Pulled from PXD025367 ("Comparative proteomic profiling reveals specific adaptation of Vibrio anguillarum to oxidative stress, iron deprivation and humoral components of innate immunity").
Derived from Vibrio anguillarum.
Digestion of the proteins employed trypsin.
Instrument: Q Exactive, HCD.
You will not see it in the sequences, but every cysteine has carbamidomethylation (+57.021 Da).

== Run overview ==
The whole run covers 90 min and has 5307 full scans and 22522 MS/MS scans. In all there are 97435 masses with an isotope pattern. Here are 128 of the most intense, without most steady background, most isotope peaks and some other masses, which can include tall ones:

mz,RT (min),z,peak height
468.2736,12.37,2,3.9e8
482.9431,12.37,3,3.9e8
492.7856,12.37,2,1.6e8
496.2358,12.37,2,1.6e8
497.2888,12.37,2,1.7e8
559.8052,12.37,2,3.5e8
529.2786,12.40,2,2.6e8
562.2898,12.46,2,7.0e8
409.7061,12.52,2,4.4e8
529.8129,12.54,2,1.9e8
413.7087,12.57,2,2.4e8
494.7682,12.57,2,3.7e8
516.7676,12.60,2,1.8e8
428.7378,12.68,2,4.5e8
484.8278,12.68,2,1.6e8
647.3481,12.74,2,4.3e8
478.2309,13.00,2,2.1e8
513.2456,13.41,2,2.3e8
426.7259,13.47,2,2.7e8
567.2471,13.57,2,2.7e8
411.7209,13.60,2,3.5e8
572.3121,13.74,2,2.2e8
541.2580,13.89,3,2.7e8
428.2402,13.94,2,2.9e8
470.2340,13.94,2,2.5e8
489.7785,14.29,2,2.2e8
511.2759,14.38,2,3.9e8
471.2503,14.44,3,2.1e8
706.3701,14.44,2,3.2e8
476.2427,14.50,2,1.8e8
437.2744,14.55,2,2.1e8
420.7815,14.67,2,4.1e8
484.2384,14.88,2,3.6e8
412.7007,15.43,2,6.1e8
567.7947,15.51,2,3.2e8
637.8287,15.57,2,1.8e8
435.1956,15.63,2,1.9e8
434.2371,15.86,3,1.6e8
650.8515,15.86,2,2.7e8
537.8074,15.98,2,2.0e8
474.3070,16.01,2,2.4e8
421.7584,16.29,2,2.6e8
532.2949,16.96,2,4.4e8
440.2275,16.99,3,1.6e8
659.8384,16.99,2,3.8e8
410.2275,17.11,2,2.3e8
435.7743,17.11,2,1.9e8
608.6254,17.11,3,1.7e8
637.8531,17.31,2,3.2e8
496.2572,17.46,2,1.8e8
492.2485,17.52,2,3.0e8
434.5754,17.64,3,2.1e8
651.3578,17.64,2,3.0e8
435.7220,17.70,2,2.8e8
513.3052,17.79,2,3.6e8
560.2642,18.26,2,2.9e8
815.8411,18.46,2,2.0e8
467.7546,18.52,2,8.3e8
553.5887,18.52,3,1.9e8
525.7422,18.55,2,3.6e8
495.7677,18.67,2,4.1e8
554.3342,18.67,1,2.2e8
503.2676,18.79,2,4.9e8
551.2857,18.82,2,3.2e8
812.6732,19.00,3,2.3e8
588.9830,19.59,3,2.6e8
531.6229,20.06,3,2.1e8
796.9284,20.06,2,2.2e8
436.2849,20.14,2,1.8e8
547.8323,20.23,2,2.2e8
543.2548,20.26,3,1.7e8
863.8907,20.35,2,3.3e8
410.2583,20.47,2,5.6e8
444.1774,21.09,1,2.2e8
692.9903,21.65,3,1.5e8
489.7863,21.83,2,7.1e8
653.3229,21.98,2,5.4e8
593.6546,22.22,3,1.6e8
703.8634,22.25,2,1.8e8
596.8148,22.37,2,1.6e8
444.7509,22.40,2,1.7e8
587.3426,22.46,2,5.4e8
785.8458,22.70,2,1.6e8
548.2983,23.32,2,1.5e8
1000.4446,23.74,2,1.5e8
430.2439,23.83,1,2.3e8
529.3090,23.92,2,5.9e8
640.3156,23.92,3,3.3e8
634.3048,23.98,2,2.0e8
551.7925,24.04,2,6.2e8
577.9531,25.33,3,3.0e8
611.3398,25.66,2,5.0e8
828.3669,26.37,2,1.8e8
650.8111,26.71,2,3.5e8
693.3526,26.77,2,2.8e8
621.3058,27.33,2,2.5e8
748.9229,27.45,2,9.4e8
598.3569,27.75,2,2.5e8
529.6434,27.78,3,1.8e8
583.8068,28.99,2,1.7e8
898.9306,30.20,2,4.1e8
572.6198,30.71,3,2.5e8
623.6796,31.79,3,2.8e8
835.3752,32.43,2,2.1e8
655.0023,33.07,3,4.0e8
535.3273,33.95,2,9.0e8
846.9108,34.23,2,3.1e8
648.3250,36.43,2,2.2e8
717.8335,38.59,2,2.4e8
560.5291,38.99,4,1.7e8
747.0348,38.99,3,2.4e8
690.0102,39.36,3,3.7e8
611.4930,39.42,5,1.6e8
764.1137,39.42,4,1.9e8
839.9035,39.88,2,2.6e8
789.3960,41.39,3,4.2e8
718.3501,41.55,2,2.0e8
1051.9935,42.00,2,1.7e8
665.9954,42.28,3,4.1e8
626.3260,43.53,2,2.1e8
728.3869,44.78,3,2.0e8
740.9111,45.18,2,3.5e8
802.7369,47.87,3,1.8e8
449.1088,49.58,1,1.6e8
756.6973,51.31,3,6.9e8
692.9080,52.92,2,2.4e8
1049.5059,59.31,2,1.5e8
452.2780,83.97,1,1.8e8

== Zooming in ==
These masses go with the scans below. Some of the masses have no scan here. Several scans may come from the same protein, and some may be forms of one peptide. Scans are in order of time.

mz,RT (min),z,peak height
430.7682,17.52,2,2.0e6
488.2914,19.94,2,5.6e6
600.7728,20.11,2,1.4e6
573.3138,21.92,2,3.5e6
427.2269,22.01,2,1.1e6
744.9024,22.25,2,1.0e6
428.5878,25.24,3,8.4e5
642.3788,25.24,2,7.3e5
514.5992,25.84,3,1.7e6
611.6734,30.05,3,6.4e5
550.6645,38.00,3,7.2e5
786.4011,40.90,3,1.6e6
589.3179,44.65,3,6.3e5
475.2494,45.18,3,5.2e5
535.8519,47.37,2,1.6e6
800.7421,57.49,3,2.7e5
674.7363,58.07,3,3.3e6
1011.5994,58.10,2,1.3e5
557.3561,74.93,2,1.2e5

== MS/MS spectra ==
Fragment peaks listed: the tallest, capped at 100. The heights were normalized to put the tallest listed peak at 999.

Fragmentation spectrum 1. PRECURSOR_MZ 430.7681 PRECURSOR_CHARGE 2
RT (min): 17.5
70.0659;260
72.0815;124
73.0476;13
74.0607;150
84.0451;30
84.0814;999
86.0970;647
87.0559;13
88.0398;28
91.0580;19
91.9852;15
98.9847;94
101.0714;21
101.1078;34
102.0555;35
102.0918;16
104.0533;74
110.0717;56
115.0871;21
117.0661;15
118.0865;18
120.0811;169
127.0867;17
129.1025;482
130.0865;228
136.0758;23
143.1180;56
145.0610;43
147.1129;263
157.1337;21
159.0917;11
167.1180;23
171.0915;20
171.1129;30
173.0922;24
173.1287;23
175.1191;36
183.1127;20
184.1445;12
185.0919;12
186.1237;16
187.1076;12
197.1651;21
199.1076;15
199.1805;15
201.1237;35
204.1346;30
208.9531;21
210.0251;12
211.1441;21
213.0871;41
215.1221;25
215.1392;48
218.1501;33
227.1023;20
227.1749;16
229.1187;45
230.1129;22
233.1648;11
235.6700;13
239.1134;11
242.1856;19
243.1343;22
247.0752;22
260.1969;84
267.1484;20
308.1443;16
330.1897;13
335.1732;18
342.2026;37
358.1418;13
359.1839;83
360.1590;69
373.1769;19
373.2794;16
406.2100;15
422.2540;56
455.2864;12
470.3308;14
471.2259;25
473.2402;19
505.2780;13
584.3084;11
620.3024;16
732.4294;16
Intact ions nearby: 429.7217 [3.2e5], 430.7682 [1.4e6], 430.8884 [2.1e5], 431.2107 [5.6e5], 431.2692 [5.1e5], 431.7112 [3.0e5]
What each peak is: y1+ at 147.1129 | y2+ at 260.1969 | y3+ at 373.2794 | y6+ at 732.4294 | y1-H2O+ at 129.1025 | y1-NH3+ at 130.0865 | y2-H2O+ at 242.1856 | b3-NH3+ at 358.1418 | b4-NH3+ at 471.2259 | b5-NH3+ at 584.3084 | a1+ at 101.1078 | precursor-NH3++ at 422.2540 | int(DLL) at 342.2026 | int(MDL) at 360.1590 | int(DLLL) at 455.2864 | int(MDLL) at 473.2402 | imm(K-NH3) at 84.0814 | imm(L/I) at 86.0970 | imm(D) at 88.0398 | imm(M) at 104.0533
Top candidate: KMDLLLK
Match confidence: 0.95

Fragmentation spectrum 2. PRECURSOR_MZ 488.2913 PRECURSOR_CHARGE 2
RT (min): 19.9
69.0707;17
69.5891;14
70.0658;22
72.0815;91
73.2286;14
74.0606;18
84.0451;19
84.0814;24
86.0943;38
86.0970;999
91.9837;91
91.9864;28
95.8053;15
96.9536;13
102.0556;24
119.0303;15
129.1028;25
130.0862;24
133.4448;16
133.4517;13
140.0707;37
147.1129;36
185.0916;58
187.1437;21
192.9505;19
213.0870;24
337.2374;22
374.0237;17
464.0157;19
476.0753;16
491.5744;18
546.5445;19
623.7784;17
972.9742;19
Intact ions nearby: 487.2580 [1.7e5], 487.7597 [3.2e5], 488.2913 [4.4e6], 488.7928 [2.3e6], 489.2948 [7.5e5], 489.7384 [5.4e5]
What each peak is: nothing assigned
Top candidate: no peptide assigned

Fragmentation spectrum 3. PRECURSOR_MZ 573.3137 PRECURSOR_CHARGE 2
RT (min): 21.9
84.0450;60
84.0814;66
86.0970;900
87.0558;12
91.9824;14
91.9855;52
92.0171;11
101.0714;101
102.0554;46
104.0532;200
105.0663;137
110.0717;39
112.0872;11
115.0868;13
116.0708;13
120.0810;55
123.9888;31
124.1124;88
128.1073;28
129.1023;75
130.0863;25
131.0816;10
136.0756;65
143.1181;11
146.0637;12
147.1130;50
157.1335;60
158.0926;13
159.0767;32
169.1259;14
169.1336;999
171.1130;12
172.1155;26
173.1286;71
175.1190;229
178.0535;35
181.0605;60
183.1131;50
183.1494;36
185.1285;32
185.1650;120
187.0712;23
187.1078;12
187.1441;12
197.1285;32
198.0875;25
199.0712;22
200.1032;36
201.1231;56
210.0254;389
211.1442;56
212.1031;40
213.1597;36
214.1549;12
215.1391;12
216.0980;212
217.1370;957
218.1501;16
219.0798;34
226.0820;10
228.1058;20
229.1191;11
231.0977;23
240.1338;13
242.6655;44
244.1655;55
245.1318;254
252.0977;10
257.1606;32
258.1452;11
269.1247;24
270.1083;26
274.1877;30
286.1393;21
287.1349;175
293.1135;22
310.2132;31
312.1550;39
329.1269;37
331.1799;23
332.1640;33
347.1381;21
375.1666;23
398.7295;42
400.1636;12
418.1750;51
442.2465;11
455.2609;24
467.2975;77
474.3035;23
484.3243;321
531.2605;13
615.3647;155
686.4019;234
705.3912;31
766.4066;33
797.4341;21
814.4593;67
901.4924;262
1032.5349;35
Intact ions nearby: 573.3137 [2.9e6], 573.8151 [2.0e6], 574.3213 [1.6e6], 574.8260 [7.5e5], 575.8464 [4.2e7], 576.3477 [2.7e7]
What each peak is: y1+ at 175.1190 | y2+ at 274.1877 | y4+ at 484.3243 | y5+ at 615.3647 | y6+ at 686.4019 | y7+ at 814.4593 | y8+ at 901.4924 | y9+ at 1032.5349 | b2+ at 245.1318 | b3+ at 332.1640 | b5+ at 531.2605 | y1-NH3+ at 158.0926 | y2-NH3+ at 257.1606 | y4-NH3+ at 467.2975 | y7-NH3+ at 797.4341 | y8-H2O++ at 442.2465 | a2+ at 217.1370 | int(PL-CO) at 183.1494 | int(LV-CO) at 185.1650 | int(SQ-H2O) at 198.0875 | int(QA) at 200.1032 | int(PL) at 211.1442 | int(LV) at 213.1597 | int(SQ) at 216.0980 | int(MS) at 219.0798 | int(SQA-H2O) at 269.1247 | int(SQA) at 287.1349 | int(PLV) at 310.2132 | int(MSQ-H2O) at 329.1269 | int(MSQ) at 347.1381 | int(MSQA) at 418.1750 | imm(Q-NH3) at 84.0450 | imm(L/I) at 86.0970 | imm(Q) at 101.0714 | imm(M) at 104.0532 | imm(R-NH3) at 112.0872
Top candidate: IMSQAMPLVR
Match confidence: 0.99

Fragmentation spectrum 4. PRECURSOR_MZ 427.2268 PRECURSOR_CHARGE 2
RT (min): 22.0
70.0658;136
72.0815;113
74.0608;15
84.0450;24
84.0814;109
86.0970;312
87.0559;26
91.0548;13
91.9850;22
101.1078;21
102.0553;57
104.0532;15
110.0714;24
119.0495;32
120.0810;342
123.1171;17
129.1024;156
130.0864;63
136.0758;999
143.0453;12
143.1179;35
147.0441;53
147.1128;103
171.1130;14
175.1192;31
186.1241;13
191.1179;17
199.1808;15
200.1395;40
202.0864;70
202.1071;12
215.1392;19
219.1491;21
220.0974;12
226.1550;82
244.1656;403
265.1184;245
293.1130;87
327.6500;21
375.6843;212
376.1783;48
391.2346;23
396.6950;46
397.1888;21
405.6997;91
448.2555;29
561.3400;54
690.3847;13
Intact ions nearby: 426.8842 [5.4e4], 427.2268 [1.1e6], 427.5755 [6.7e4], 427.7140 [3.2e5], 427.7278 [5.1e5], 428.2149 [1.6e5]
What each peak is: y1+ at 147.1128 | y2+ at 244.1656 | y3+ at 391.2346 | y4+ at 448.2555 | y5+ at 561.3400 | y6+ at 690.3847 | b2+ at 293.1130 | y1-H2O+ at 129.1024 | y1-NH3+ at 130.0864 | y2-H2O+ at 226.1550 | a2+ at 265.1184 | int(LG-CO) at 143.1179 | int(LG) at 171.1130 | imm(P) at 70.0658 | imm(E-H2O) at 84.0450 | imm(K-NH3) at 84.0814 | imm(L/I) at 86.0970 | imm(K) at 101.1078 | imm(E) at 102.0553 | imm(F) at 120.0810 | imm(Y) at 136.0758
Top candidate: YELGFPK
Match confidence: 0.99

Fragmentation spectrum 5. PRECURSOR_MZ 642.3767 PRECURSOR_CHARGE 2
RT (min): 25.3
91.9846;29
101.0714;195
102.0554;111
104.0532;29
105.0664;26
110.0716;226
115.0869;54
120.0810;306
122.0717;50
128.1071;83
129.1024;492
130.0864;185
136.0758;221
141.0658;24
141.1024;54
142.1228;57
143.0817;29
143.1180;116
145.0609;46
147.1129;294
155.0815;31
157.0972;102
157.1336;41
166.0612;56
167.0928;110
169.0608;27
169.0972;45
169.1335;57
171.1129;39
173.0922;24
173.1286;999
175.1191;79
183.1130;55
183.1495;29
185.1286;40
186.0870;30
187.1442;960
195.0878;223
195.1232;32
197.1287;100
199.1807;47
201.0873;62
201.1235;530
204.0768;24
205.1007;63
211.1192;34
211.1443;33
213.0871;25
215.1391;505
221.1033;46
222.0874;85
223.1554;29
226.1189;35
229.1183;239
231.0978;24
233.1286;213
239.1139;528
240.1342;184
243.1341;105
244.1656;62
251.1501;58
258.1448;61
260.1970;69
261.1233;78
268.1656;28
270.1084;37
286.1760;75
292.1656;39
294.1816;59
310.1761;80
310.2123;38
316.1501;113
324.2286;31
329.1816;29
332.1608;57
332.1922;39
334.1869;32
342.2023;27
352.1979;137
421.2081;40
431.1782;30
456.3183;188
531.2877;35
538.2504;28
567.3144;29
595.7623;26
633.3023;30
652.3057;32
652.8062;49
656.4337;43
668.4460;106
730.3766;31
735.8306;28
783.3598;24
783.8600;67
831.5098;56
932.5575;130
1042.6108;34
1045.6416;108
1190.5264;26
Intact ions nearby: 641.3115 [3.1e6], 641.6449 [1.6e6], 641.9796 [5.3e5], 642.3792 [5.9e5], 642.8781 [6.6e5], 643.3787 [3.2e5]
What each peak is: y1+ at 175.1191 | y6+ at 668.4460 | y7+ at 831.5098 | y8+ at 932.5575 | y9+ at 1045.6416 | b2+ at 239.1139 | b3+ at 352.1979 | b2-H2O+ at 221.1033 | b3-H2O+ at 334.1869 | a2+ at 211.1192 | imm(H) at 110.0716 | imm(Y) at 136.0758
Top candidate: THLTYPLLLGR
Match confidence: 0.99

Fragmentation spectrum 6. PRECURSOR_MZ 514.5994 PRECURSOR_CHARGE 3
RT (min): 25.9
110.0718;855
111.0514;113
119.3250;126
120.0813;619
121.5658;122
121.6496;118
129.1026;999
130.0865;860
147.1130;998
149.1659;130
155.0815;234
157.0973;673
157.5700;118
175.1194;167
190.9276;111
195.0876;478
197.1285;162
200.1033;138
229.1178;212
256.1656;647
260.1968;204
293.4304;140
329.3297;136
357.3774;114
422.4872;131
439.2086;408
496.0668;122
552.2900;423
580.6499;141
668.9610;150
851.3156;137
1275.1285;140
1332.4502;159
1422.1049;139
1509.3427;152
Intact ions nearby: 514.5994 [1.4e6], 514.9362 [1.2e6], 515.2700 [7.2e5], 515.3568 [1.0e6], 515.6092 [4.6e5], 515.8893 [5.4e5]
What each peak is: y1+ at 147.1130 | b2+ at 195.0876 | b4+ at 439.2086 | b5+ at 552.2900 | y1-H2O+ at 129.1026 | y1-NH3+ at 130.0865 | int(GP) at 155.0815 | int(AQ) at 200.1033 | int(ID) at 229.1178 | imm(H) at 110.0718 | imm(F) at 120.0813
Top candidate: HGPFIIDGDAQLMK
Match confidence: 0.85

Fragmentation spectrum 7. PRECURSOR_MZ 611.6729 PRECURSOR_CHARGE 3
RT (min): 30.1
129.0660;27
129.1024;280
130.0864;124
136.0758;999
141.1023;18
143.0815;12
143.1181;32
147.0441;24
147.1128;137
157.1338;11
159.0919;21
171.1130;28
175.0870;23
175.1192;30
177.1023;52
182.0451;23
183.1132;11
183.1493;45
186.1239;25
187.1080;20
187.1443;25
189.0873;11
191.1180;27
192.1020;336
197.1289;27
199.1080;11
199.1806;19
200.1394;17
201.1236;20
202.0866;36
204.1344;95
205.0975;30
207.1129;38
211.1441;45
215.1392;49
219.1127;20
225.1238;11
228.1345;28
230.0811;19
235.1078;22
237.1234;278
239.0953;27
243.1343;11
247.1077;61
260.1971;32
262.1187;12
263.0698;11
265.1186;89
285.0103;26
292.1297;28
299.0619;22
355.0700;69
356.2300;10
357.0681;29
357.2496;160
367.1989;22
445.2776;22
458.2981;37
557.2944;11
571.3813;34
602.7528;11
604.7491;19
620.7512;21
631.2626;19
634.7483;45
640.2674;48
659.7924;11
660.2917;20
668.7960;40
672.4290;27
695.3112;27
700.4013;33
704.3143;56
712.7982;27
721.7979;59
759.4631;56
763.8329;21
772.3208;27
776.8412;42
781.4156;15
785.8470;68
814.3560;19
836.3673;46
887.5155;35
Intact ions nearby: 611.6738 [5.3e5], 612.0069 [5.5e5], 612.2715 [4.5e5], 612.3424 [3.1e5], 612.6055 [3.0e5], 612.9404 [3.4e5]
What each peak is: y1+ at 147.1128 | y2+ at 260.1971 | y3+ at 357.2496 | y4+ at 458.2981 | y5+ at 571.3813 | y6+ at 672.4290 | y7+ at 759.4631 | y9+ at 887.5155 | b2+ at 243.1343 | y1-H2O+ at 129.1024 | y1-NH3+ at 130.0864 | b2-H2O+ at 225.1238 | b7-H2O+ at 781.4156 | a2+ at 215.1392
Top candidate: ELKEEIGFGASTLTPLK
Match confidence: 0.99

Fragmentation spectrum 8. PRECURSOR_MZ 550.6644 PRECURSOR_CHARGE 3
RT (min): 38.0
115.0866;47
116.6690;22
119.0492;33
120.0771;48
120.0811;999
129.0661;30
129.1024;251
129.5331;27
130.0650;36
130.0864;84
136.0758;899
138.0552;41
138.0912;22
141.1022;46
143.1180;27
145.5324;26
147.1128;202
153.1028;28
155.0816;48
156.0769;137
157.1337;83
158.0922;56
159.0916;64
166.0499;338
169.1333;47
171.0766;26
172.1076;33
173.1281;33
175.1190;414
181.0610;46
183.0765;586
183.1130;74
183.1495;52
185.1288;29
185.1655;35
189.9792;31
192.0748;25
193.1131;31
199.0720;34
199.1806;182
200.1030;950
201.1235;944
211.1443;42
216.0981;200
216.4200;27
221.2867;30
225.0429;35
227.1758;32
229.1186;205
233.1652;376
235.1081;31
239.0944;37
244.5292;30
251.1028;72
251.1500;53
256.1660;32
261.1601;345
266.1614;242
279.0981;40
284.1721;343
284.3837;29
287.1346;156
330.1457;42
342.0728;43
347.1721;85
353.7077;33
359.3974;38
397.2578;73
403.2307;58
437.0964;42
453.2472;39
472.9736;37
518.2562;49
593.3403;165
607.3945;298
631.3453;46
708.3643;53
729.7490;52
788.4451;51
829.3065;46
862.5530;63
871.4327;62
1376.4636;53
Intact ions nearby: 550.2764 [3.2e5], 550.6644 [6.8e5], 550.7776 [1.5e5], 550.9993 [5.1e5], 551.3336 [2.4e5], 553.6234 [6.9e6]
What each peak is: y1+ at 147.1128 | y2+ at 284.1721 | y3+ at 397.2578 | y5+ at 607.3945 | y8+ at 862.5530 | b2+ at 200.1030 | b3+ at 347.1721 | y1-H2O+ at 129.1024 | y1-NH3+ at 130.0864 | y2-H2O+ at 266.1614 | b2-NH3+ at 183.0765 | b3-NH3+ at 330.1457 | a2+ at 172.1076 | int(AAL) at 256.1660 | int(SQA) at 287.1346 | imm(F) at 120.0811
Top candidate: AQFLLSQAALPLLHK
Match confidence: 0.99

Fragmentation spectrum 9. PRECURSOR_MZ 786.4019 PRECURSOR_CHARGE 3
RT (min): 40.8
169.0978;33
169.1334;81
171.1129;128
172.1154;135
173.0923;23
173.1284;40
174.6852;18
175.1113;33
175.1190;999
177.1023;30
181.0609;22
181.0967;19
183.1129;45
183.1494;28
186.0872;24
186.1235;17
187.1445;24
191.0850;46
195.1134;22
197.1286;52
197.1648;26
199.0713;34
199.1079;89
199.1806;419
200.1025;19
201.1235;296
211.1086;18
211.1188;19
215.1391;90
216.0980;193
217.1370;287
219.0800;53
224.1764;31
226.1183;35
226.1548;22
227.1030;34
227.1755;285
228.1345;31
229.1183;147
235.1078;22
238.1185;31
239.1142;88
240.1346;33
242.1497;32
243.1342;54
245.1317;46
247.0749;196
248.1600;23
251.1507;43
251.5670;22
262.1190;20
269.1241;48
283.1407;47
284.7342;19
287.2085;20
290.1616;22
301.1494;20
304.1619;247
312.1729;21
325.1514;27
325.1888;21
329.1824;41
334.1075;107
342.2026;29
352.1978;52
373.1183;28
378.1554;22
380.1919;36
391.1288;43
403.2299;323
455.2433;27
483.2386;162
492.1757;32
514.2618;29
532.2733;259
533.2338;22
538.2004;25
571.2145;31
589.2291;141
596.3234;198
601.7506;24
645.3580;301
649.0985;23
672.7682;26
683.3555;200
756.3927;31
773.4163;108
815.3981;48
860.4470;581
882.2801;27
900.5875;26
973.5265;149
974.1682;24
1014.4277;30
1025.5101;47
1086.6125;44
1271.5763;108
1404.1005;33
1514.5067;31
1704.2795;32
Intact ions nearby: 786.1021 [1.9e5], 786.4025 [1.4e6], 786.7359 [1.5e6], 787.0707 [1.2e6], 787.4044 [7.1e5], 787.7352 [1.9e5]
What each peak is: y1+ at 175.1190 | y2+ at 304.1619 | y3+ at 403.2299 | y4+ at 532.2733 | y5+ at 645.3580 | y6+ at 773.4163 | y7+ at 860.4470 | y8+ at 973.5265 | y9+ at 1086.6125 | b2+ at 245.1317 | b4+ at 483.2386 | b5+ at 596.3234 | b6+ at 683.3555 | b10+ at 1025.5101 | b12+ at 1271.5763 | y4-H2O+ at 514.2618 | y6-NH3+ at 756.3927 | a2+ at 217.1370 | a4+ at 455.2433 | int(PT-CO) at 171.1129 | int(IS-CO) at 173.1284 | int(PT-H2O) at 181.0967 | int(IS-H2O) at 183.1129 | int(IT-CO) at 187.1445 | int(SM-CO) at 191.0850 | int(IT-H2O) at 197.1286 | int(PT) at 199.1079 | int(LL-CO) at 199.1806 | int(IS) at 201.1235 | int(TH-CO) at 211.1188 | int(IT) at 215.1391 | int(SQ) at 216.0980 | int(SM) at 219.0800 | int(LL) at 227.1755 | int(DL) at 229.1183 | int(TH) at 239.1142 | int(QL) at 242.1497 | int(LE) at 243.1342 | int(MD) at 247.0749 | int(HI) at 251.1507 | int(LSQ) at 329.1824 | int(SMD) at 334.1075 | int(DLL) at 342.2026 | int(ITH) at 352.1978 | int(GSMD) at 391.1288 | int(PTGSMD) at 589.2291
Top candidate: MITHISPTGSMDLLSQLEVER
Match confidence: 0.99

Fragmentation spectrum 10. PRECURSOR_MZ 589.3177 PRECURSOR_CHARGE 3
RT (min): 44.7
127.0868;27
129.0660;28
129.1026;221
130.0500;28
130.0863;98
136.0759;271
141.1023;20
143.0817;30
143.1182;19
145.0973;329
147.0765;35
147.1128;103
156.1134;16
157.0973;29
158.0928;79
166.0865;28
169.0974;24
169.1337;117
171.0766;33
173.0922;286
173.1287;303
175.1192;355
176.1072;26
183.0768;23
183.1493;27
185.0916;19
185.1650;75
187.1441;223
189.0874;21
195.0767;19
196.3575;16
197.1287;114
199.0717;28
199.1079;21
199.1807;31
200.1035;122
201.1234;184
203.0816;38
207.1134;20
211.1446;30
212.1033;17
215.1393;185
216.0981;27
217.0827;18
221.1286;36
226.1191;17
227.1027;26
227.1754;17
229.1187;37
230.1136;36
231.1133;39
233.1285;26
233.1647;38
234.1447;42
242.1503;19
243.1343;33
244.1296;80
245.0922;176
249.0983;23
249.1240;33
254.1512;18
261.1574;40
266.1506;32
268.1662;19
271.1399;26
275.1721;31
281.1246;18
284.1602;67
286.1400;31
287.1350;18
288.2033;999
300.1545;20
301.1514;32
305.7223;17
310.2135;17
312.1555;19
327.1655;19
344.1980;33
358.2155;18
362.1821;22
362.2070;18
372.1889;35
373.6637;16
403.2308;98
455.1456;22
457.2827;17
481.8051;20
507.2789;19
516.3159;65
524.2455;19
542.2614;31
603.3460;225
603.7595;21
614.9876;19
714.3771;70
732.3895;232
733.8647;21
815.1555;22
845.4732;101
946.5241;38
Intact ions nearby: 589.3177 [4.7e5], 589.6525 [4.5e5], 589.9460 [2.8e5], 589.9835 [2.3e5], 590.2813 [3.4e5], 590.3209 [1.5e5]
What each peak is: y1+ at 175.1192 | y2+ at 288.2033 | y3+ at 403.2308 | y4+ at 516.3159 | y5+ at 603.3460 | y6+ at 732.3895 | y7+ at 845.4732 | y8+ at 946.5241 | b2+ at 173.0922 | b3+ at 244.1296 | b4+ at 372.1889 | y1-NH3+ at 158.0928 | y6-H2O+ at 714.3771 | b3-H2O+ at 226.1191 | b6-H2O+ at 542.2614 | a2+ at 145.0973 | int(AA) at 143.0817 | int(ST-H2O) at 171.0766 | int(SL-CO) at 173.1287 | int(TL-CO) at 187.1441 | int(ST) at 189.0874 | int(TL-H2O) at 197.1287 | int(ES-H2O) at 199.0717 | int(AQ) at 200.1035 | int(SL) at 201.1234 | int(TL) at 215.1393 | int(QS) at 216.0981 | int(ES) at 217.0827 | int(FT-CO) at 221.1286 | int(LD) at 229.1187 | int(FT-H2O) at 231.1133 | int(IE) at 243.1343 | int(FT) at 249.1240 | int(AAQ) at 271.1399 | int(AQS) at 287.1350 | int(TLF-H2O) at 344.1980 | int(TLF) at 362.2070
Top candidate: TAAQSTLFTIESLDLR
Match confidence: 0.99

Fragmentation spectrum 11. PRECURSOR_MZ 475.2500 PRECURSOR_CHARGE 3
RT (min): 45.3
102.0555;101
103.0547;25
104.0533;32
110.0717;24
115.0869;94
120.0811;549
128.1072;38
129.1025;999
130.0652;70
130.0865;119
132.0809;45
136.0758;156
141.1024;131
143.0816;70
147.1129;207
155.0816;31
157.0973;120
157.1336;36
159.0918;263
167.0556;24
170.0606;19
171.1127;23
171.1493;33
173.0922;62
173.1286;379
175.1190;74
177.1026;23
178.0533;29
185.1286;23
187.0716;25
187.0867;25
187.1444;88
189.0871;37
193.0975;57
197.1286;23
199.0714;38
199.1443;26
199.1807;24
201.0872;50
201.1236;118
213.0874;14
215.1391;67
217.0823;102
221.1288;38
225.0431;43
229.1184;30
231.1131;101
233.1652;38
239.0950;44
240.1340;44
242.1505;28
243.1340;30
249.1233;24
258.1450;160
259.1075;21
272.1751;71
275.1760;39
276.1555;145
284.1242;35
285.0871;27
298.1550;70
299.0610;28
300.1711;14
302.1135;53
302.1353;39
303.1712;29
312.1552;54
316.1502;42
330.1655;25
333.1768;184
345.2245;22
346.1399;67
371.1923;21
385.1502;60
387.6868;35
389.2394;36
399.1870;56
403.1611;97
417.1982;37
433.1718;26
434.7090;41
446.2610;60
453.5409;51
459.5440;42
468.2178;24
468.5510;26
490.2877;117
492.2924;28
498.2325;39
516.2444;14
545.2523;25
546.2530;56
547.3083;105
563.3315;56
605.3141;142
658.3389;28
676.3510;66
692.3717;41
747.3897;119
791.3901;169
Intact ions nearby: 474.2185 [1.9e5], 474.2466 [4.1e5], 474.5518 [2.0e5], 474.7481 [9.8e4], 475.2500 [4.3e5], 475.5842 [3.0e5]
What each peak is: y1+ at 147.1129 | y2+ at 276.1555 | y3+ at 333.1768 | y4+ at 446.2610 | y5+ at 547.3083 | y6+ at 676.3510 | y7+ at 747.3897 | b2+ at 201.1236 | b3+ at 316.1502 | b4+ at 417.1982 | y1-H2O+ at 129.1025 | y1-NH3+ at 130.0865 | y2-H2O+ at 258.1450 | y6-H2O+ at 658.3389 | y6-NH3++ at 330.1655 | b4-H2O+ at 399.1870 | b5-H2O+ at 546.2530 | a2+ at 173.1286 | int(AET-H2O) at 284.1242 | int(AET) at 302.1353 | imm(E) at 102.0555 | imm(F) at 120.0811
Top candidate: SIDTFIAETLGEK
Match confidence: 0.99

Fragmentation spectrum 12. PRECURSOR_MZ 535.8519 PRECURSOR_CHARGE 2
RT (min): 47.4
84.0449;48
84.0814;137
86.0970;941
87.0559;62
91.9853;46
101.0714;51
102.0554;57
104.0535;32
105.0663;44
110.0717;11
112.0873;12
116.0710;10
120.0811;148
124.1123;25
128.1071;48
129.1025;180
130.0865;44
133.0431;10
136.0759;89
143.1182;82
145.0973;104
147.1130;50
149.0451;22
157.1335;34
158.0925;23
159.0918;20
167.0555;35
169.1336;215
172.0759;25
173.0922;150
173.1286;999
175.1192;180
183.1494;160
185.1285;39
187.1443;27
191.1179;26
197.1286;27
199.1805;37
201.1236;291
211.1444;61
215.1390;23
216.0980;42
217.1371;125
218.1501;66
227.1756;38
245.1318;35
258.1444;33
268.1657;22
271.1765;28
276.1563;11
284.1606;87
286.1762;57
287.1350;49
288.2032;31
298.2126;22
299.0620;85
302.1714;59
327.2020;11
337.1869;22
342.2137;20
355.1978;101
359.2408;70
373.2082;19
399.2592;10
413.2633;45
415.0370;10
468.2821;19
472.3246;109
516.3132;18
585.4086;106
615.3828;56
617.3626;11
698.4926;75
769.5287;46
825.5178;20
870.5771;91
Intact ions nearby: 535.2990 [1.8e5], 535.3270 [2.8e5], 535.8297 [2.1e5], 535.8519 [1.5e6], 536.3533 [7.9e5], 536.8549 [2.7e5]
What each peak is: y1+ at 175.1192 | y2+ at 288.2032 | y3+ at 359.2408 | y4+ at 472.3246 | y5+ at 585.4086 | y6+ at 698.4926 | y7+ at 769.5287 | y8+ at 870.5771 | b2+ at 201.1236 | b3+ at 302.1714 | b4+ at 373.2082 | y1-NH3+ at 158.0925 | y2-NH3+ at 271.1765 | y3-NH3+ at 342.2137 | b3-H2O+ at 284.1606 | b4-H2O+ at 355.1978 | b5-H2O+ at 468.2821 | a2+ at 173.1286 | int(TA-CO) at 145.0973 | int(AL-CO) at 157.1335 | int(TA) at 173.0922 | int(AL) at 185.1285 | int(IT-CO) at 187.1443 | int(IT-H2O) at 197.1286 | int(LL-CO) at 199.1805 | int(IT) at 215.1390 | int(LL) at 227.1756 | int(ITA-H2O) at 268.1657 | int(ITA) at 286.1762 | int(ALL) at 298.2126 | int(ITAL) at 399.2592 | imm(L/I) at 86.0970 | imm(R-NH3) at 112.0873
Top candidate: SITALLLALR
Match confidence: 0.99

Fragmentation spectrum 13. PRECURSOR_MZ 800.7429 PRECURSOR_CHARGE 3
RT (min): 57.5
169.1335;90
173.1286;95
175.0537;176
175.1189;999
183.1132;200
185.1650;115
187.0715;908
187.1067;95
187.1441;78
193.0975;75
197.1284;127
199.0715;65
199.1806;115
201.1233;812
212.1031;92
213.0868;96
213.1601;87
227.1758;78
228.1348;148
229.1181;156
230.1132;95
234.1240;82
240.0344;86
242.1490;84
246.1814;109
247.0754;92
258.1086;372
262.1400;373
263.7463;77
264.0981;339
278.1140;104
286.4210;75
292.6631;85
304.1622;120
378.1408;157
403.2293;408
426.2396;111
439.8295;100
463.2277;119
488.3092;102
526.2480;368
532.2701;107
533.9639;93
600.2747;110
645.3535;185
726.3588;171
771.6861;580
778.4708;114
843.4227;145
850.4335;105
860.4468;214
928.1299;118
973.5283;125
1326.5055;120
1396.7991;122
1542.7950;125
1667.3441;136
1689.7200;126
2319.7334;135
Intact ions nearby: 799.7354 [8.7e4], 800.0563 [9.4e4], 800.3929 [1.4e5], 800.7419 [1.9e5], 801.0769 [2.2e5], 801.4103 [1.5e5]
Compared with scan 9, this peptide measures about 43.02 Da heavier. The peaks in common include that scan's y1+, y2+, y3+, y4+, y5+, y7+ and y8+. Moved by the same mass: scan 9's b4+ to 526.2480.
What each peak is: y1+ at 175.1189 | y2+ at 304.1622 | y3+ at 403.2293 | y4+ at 532.2701 | y5+ at 645.3535 | y7+ at 860.4468 | y8+ at 973.5283 | b1+ at 175.0537 | b4+ at 526.2480 | b6+ at 726.3588 | b11++ at 600.2747 | y7-NH3+ at 843.4227
Top candidate: [+43.0058]-MITHISPTGSMDLLSQLEVER
Match confidence: 0.90

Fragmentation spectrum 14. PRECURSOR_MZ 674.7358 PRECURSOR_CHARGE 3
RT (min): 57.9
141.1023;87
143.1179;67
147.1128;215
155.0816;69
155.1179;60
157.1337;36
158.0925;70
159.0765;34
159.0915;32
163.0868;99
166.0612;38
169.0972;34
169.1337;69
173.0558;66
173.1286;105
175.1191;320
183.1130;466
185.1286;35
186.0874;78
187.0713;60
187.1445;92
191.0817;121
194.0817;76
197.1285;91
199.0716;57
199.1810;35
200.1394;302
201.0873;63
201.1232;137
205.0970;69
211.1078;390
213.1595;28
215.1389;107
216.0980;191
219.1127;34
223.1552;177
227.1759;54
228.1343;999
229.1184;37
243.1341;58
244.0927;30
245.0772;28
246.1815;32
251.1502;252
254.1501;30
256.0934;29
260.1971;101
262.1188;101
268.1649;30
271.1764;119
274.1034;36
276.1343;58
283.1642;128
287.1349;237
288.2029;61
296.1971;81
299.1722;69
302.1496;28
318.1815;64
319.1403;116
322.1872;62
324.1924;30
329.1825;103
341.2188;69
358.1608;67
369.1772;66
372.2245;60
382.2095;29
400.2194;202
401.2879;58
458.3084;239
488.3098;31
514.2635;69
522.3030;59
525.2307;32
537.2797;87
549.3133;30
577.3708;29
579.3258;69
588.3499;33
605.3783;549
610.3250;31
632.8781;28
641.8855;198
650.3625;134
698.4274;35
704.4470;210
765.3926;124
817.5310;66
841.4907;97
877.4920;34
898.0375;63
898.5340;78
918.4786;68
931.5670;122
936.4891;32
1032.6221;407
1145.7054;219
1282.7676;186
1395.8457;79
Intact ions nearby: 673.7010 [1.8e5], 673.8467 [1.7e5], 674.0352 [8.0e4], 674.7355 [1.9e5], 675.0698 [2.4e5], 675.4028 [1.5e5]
What each peak is: y1+ at 175.1191 | y2+ at 288.2029 | y3+ at 401.2879 | y4+ at 458.3084 | y5+ at 605.3783 | y6+ at 704.4470 | y7+ at 817.5310 | y8+ at 931.5670 | y9+ at 1032.6221 | y10+ at 1145.7054 | y11+ at 1282.7676 | y11++ at 641.8855 | y12+ at 1395.8457 | y12++ at 698.4274 | y15++ at 841.4907 | y16++ at 898.0375 | b2+ at 228.1343 | b3+ at 341.2188 | b8+ at 877.4920 | y1-NH3+ at 158.0925 | y2-NH3+ at 271.1764 | y5-NH3+ at 588.3499 | y11-H2O++ at 632.8781 | b2-NH3+ at 211.1078 | b3-NH3+ at 324.1924 | b6-NH3+ at 610.3250 | a2+ at 200.1394 | int(AI-CO) at 157.1337 | int(AI) at 185.1286 | int(NA) at 186.0874 | int(LT-CO) at 187.1445 | int(LT-H2O) at 197.1285 | int(IL-CO) at 199.1810 | int(FG) at 205.0970 | int(LV) at 213.1595 | int(LT) at 215.1389 | int(TN) at 216.0980 | int(IH-CO) at 223.1552 | int(IL) at 227.1759 | int(IH) at 251.1502 | int(TNA) at 287.1349 | int(NAI) at 299.1722 | int(FGI) at 318.1815 | int(AIH) at 322.1872 | int(NLT) at 329.1825 | int(LTNA) at 400.2194 | y16++ iso1 at 898.5340
Top candidate: LNLTNAIHITNLVFGILR
Match confidence: 0.99

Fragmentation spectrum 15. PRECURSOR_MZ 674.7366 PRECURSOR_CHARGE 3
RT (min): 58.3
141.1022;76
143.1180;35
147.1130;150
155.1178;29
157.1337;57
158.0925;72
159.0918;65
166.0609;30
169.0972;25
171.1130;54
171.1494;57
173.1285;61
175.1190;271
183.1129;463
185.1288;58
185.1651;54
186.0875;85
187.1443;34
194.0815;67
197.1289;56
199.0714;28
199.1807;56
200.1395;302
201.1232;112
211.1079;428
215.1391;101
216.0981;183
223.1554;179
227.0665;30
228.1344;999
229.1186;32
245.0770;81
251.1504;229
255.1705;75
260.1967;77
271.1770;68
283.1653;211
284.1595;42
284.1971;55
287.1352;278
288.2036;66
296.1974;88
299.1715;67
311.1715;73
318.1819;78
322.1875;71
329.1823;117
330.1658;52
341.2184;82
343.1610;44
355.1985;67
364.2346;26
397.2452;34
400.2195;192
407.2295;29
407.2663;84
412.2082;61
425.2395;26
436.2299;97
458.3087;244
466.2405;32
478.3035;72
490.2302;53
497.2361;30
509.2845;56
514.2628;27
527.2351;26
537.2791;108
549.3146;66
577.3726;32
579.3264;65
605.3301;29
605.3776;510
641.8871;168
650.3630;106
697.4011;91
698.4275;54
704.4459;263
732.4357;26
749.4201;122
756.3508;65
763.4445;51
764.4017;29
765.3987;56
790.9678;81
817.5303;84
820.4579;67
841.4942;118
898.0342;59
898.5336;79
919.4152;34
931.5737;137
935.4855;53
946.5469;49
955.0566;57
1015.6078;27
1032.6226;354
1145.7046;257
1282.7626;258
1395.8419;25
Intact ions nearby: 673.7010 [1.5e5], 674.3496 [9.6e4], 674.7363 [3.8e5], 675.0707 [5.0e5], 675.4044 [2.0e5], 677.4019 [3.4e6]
Same precursor as scan 14 and at about the same time. The peaks in common include scan 14's y9+, y10+, y11+, y11++, y12+, y12++, y15++ and y16++.
What each peak is: y1+ at 175.1190 | y2+ at 288.2036 | y4+ at 458.3087 | y5+ at 605.3776 | y6+ at 704.4459 | y7+ at 817.5303 | y8+ at 931.5737 | y9+ at 1032.6226 | y10+ at 1145.7046 | y11+ at 1282.7626 | y11++ at 641.8871 | y12+ at 1395.8419 | y12++ at 698.4275 | y14++ at 790.9678 | y15++ at 841.4942 | y16++ at 898.0342 | y17++ at 955.0566 | b2+ at 228.1344 | b3+ at 341.2184 | y1-NH3+ at 158.0925 | y2-NH3+ at 271.1770 | y17-NH3++ at 946.5469 | b2-NH3+ at 211.1079 | b4-NH3+ at 425.2395 | a2+ at 200.1395 | int(GI-CO) at 143.1180 | int(AI-CO) at 157.1337 | int(GI) at 171.1130 | int(AI) at 185.1288 | int(NA) at 186.0875 | int(LT-CO) at 187.1443 | int(LT-H2O) at 197.1289 | int(LT) at 215.1391 | int(TN) at 216.0981 | int(IH-CO) at 223.1554 | int(IH) at 251.1504 | int(GIL) at 284.1971 | int(TNA) at 287.1352 | int(NAI) at 299.1715 | int(NLT-H2O) at 311.1715 | int(FGI) at 318.1819 | int(AIH) at 322.1875 | int(NLT) at 329.1823 | int(IHI) at 364.2346 | int(LTNA) at 400.2195 | int(NAIH) at 436.2299 | int(HITN) at 466.2405 | y16++ iso1 at 898.5336
Top candidate: LNLTNAIHITNLVFGILR
Match confidence: 0.99

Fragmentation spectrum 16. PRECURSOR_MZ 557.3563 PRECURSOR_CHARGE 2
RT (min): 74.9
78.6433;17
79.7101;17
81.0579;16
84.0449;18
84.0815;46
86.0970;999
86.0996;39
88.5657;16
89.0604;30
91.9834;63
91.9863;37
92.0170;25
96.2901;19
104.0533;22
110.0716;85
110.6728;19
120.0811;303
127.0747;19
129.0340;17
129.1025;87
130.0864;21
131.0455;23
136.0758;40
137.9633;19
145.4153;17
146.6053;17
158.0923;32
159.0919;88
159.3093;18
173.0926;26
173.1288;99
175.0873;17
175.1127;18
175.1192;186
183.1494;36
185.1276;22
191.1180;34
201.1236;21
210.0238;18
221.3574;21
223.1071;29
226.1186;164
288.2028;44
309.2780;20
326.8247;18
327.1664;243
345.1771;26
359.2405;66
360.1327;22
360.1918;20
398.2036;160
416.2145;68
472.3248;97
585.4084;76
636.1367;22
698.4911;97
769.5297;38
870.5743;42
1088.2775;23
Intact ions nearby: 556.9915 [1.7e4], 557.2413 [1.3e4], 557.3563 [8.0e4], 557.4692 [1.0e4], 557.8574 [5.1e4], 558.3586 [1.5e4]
Relative to scan 12, the neutral mass is about 43.01 Da heavier. The peaks in common include scan 12's y1+, y2+, y3+, y4+, y5+, y6+, y7+ and y8+. Shifted by that mass: scan 12's b3+ to 345.1771, b4+ to 416.2145.
What each peak is: y1+ at 175.1192 | y2+ at 288.2028 | y3+ at 359.2405 | y4+ at 472.3248 | y5+ at 585.4084 | y6+ at 698.4911 | y7+ at 769.5297 | y8+ at 870.5743 | b1+ at 131.0455 | b3+ at 345.1771 | b4+ at 416.2145 | y1-NH3+ at 158.0923 | b2-H2O+ at 226.1186 | b3-H2O+ at 327.1664 | b4-H2O+ at 398.2036 | int(TA) at 173.0926 | int(AL) at 185.1276 | imm(L/I) at 86.0970
Top candidate: [+43.0058]-SITALLLALR
Match confidence: 0.90

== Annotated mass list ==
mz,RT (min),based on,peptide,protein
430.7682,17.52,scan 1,KMDLLLK,Pyrimidine/purine nucleotide 5'-monophosphate nucleosidase (A0AAW4ATC2)
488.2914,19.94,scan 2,no label,-
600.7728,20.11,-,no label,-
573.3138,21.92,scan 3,IMSQAMPLVR,Pyrimidine/purine nucleotide 5'-monophosphate nucleosidase (A0AAW4ATC2)
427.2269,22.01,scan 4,YELGFPK,nudE
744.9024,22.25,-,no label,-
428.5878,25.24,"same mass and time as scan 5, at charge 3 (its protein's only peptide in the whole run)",THLTYPLLLGR,ATP-dependent zinc protease (A0A289GFV0) (rests on one peptide)
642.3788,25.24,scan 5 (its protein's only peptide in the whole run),THLTYPLLLGR,ATP-dependent zinc protease (A0A289GFV0) (rests on one peptide)
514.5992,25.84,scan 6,HGPFIIDGDAQLMK,Pyrimidine/purine nucleotide 5'-monophosphate nucleosidase (A0AAW4ATC2)
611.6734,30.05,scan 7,ELKEEIGFGASTLTPLK,nudE
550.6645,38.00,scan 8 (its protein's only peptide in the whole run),AQFLLSQAALPLLHK,YciK family oxidoreductase (A0ABD4QQV2) (rests on one peptide)
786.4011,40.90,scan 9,MITHISPTGSMDLLSQLEVER,Pyrimidine/purine nucleotide 5'-monophosphate nucleosidase (A0AAW4ATC2)
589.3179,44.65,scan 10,TAAQSTLFTIESLDLR,nudE
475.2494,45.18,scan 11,SIDTFIAETLGEK,Pyrimidine/purine nucleotide 5'-monophosphate nucleosidase (A0AAW4ATC2)
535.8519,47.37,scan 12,SITALLLALR,nudE
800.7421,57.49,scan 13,[+43.0058]-MITHISPTGSMDLLSQLEVER,Pyrimidine/purine nucleotide 5'-monophosphate nucleosidase (A0AAW4ATC2)
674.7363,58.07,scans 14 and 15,LNLTNAIHITNLVFGILR,Pyrimidine/purine nucleotide 5'-monophosphate nucleosidase (A0AAW4ATC2)
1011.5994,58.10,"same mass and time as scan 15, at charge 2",LNLTNAIHITNLVFGILR,Pyrimidine/purine nucleotide 5'-monophosphate nucleosidase (A0AAW4ATC2)
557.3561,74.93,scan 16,[+43.0058]-SITALLLALR,nudE

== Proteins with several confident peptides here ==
- Scans 1, 3, 6, 9, 11, 13, 14 and 15: 6 peptides of Pyrimidine/purine nucleotide 5'-monophosphate nucleosidase (EAY07_16440, A0AAW4ATC2). These scans cover residues 1-21, 117-134, 295-307, 325-334 and 408-428 of its 455 residues.
- Scans 4, 7, 10, 12 and 16: 4 peptides of ADP compounds hydrolase NudE (nudE, A0A1Q1JDU7). These scans cover residues 14-29, 73-79, 95-111 and 169-178 of its 181 residues.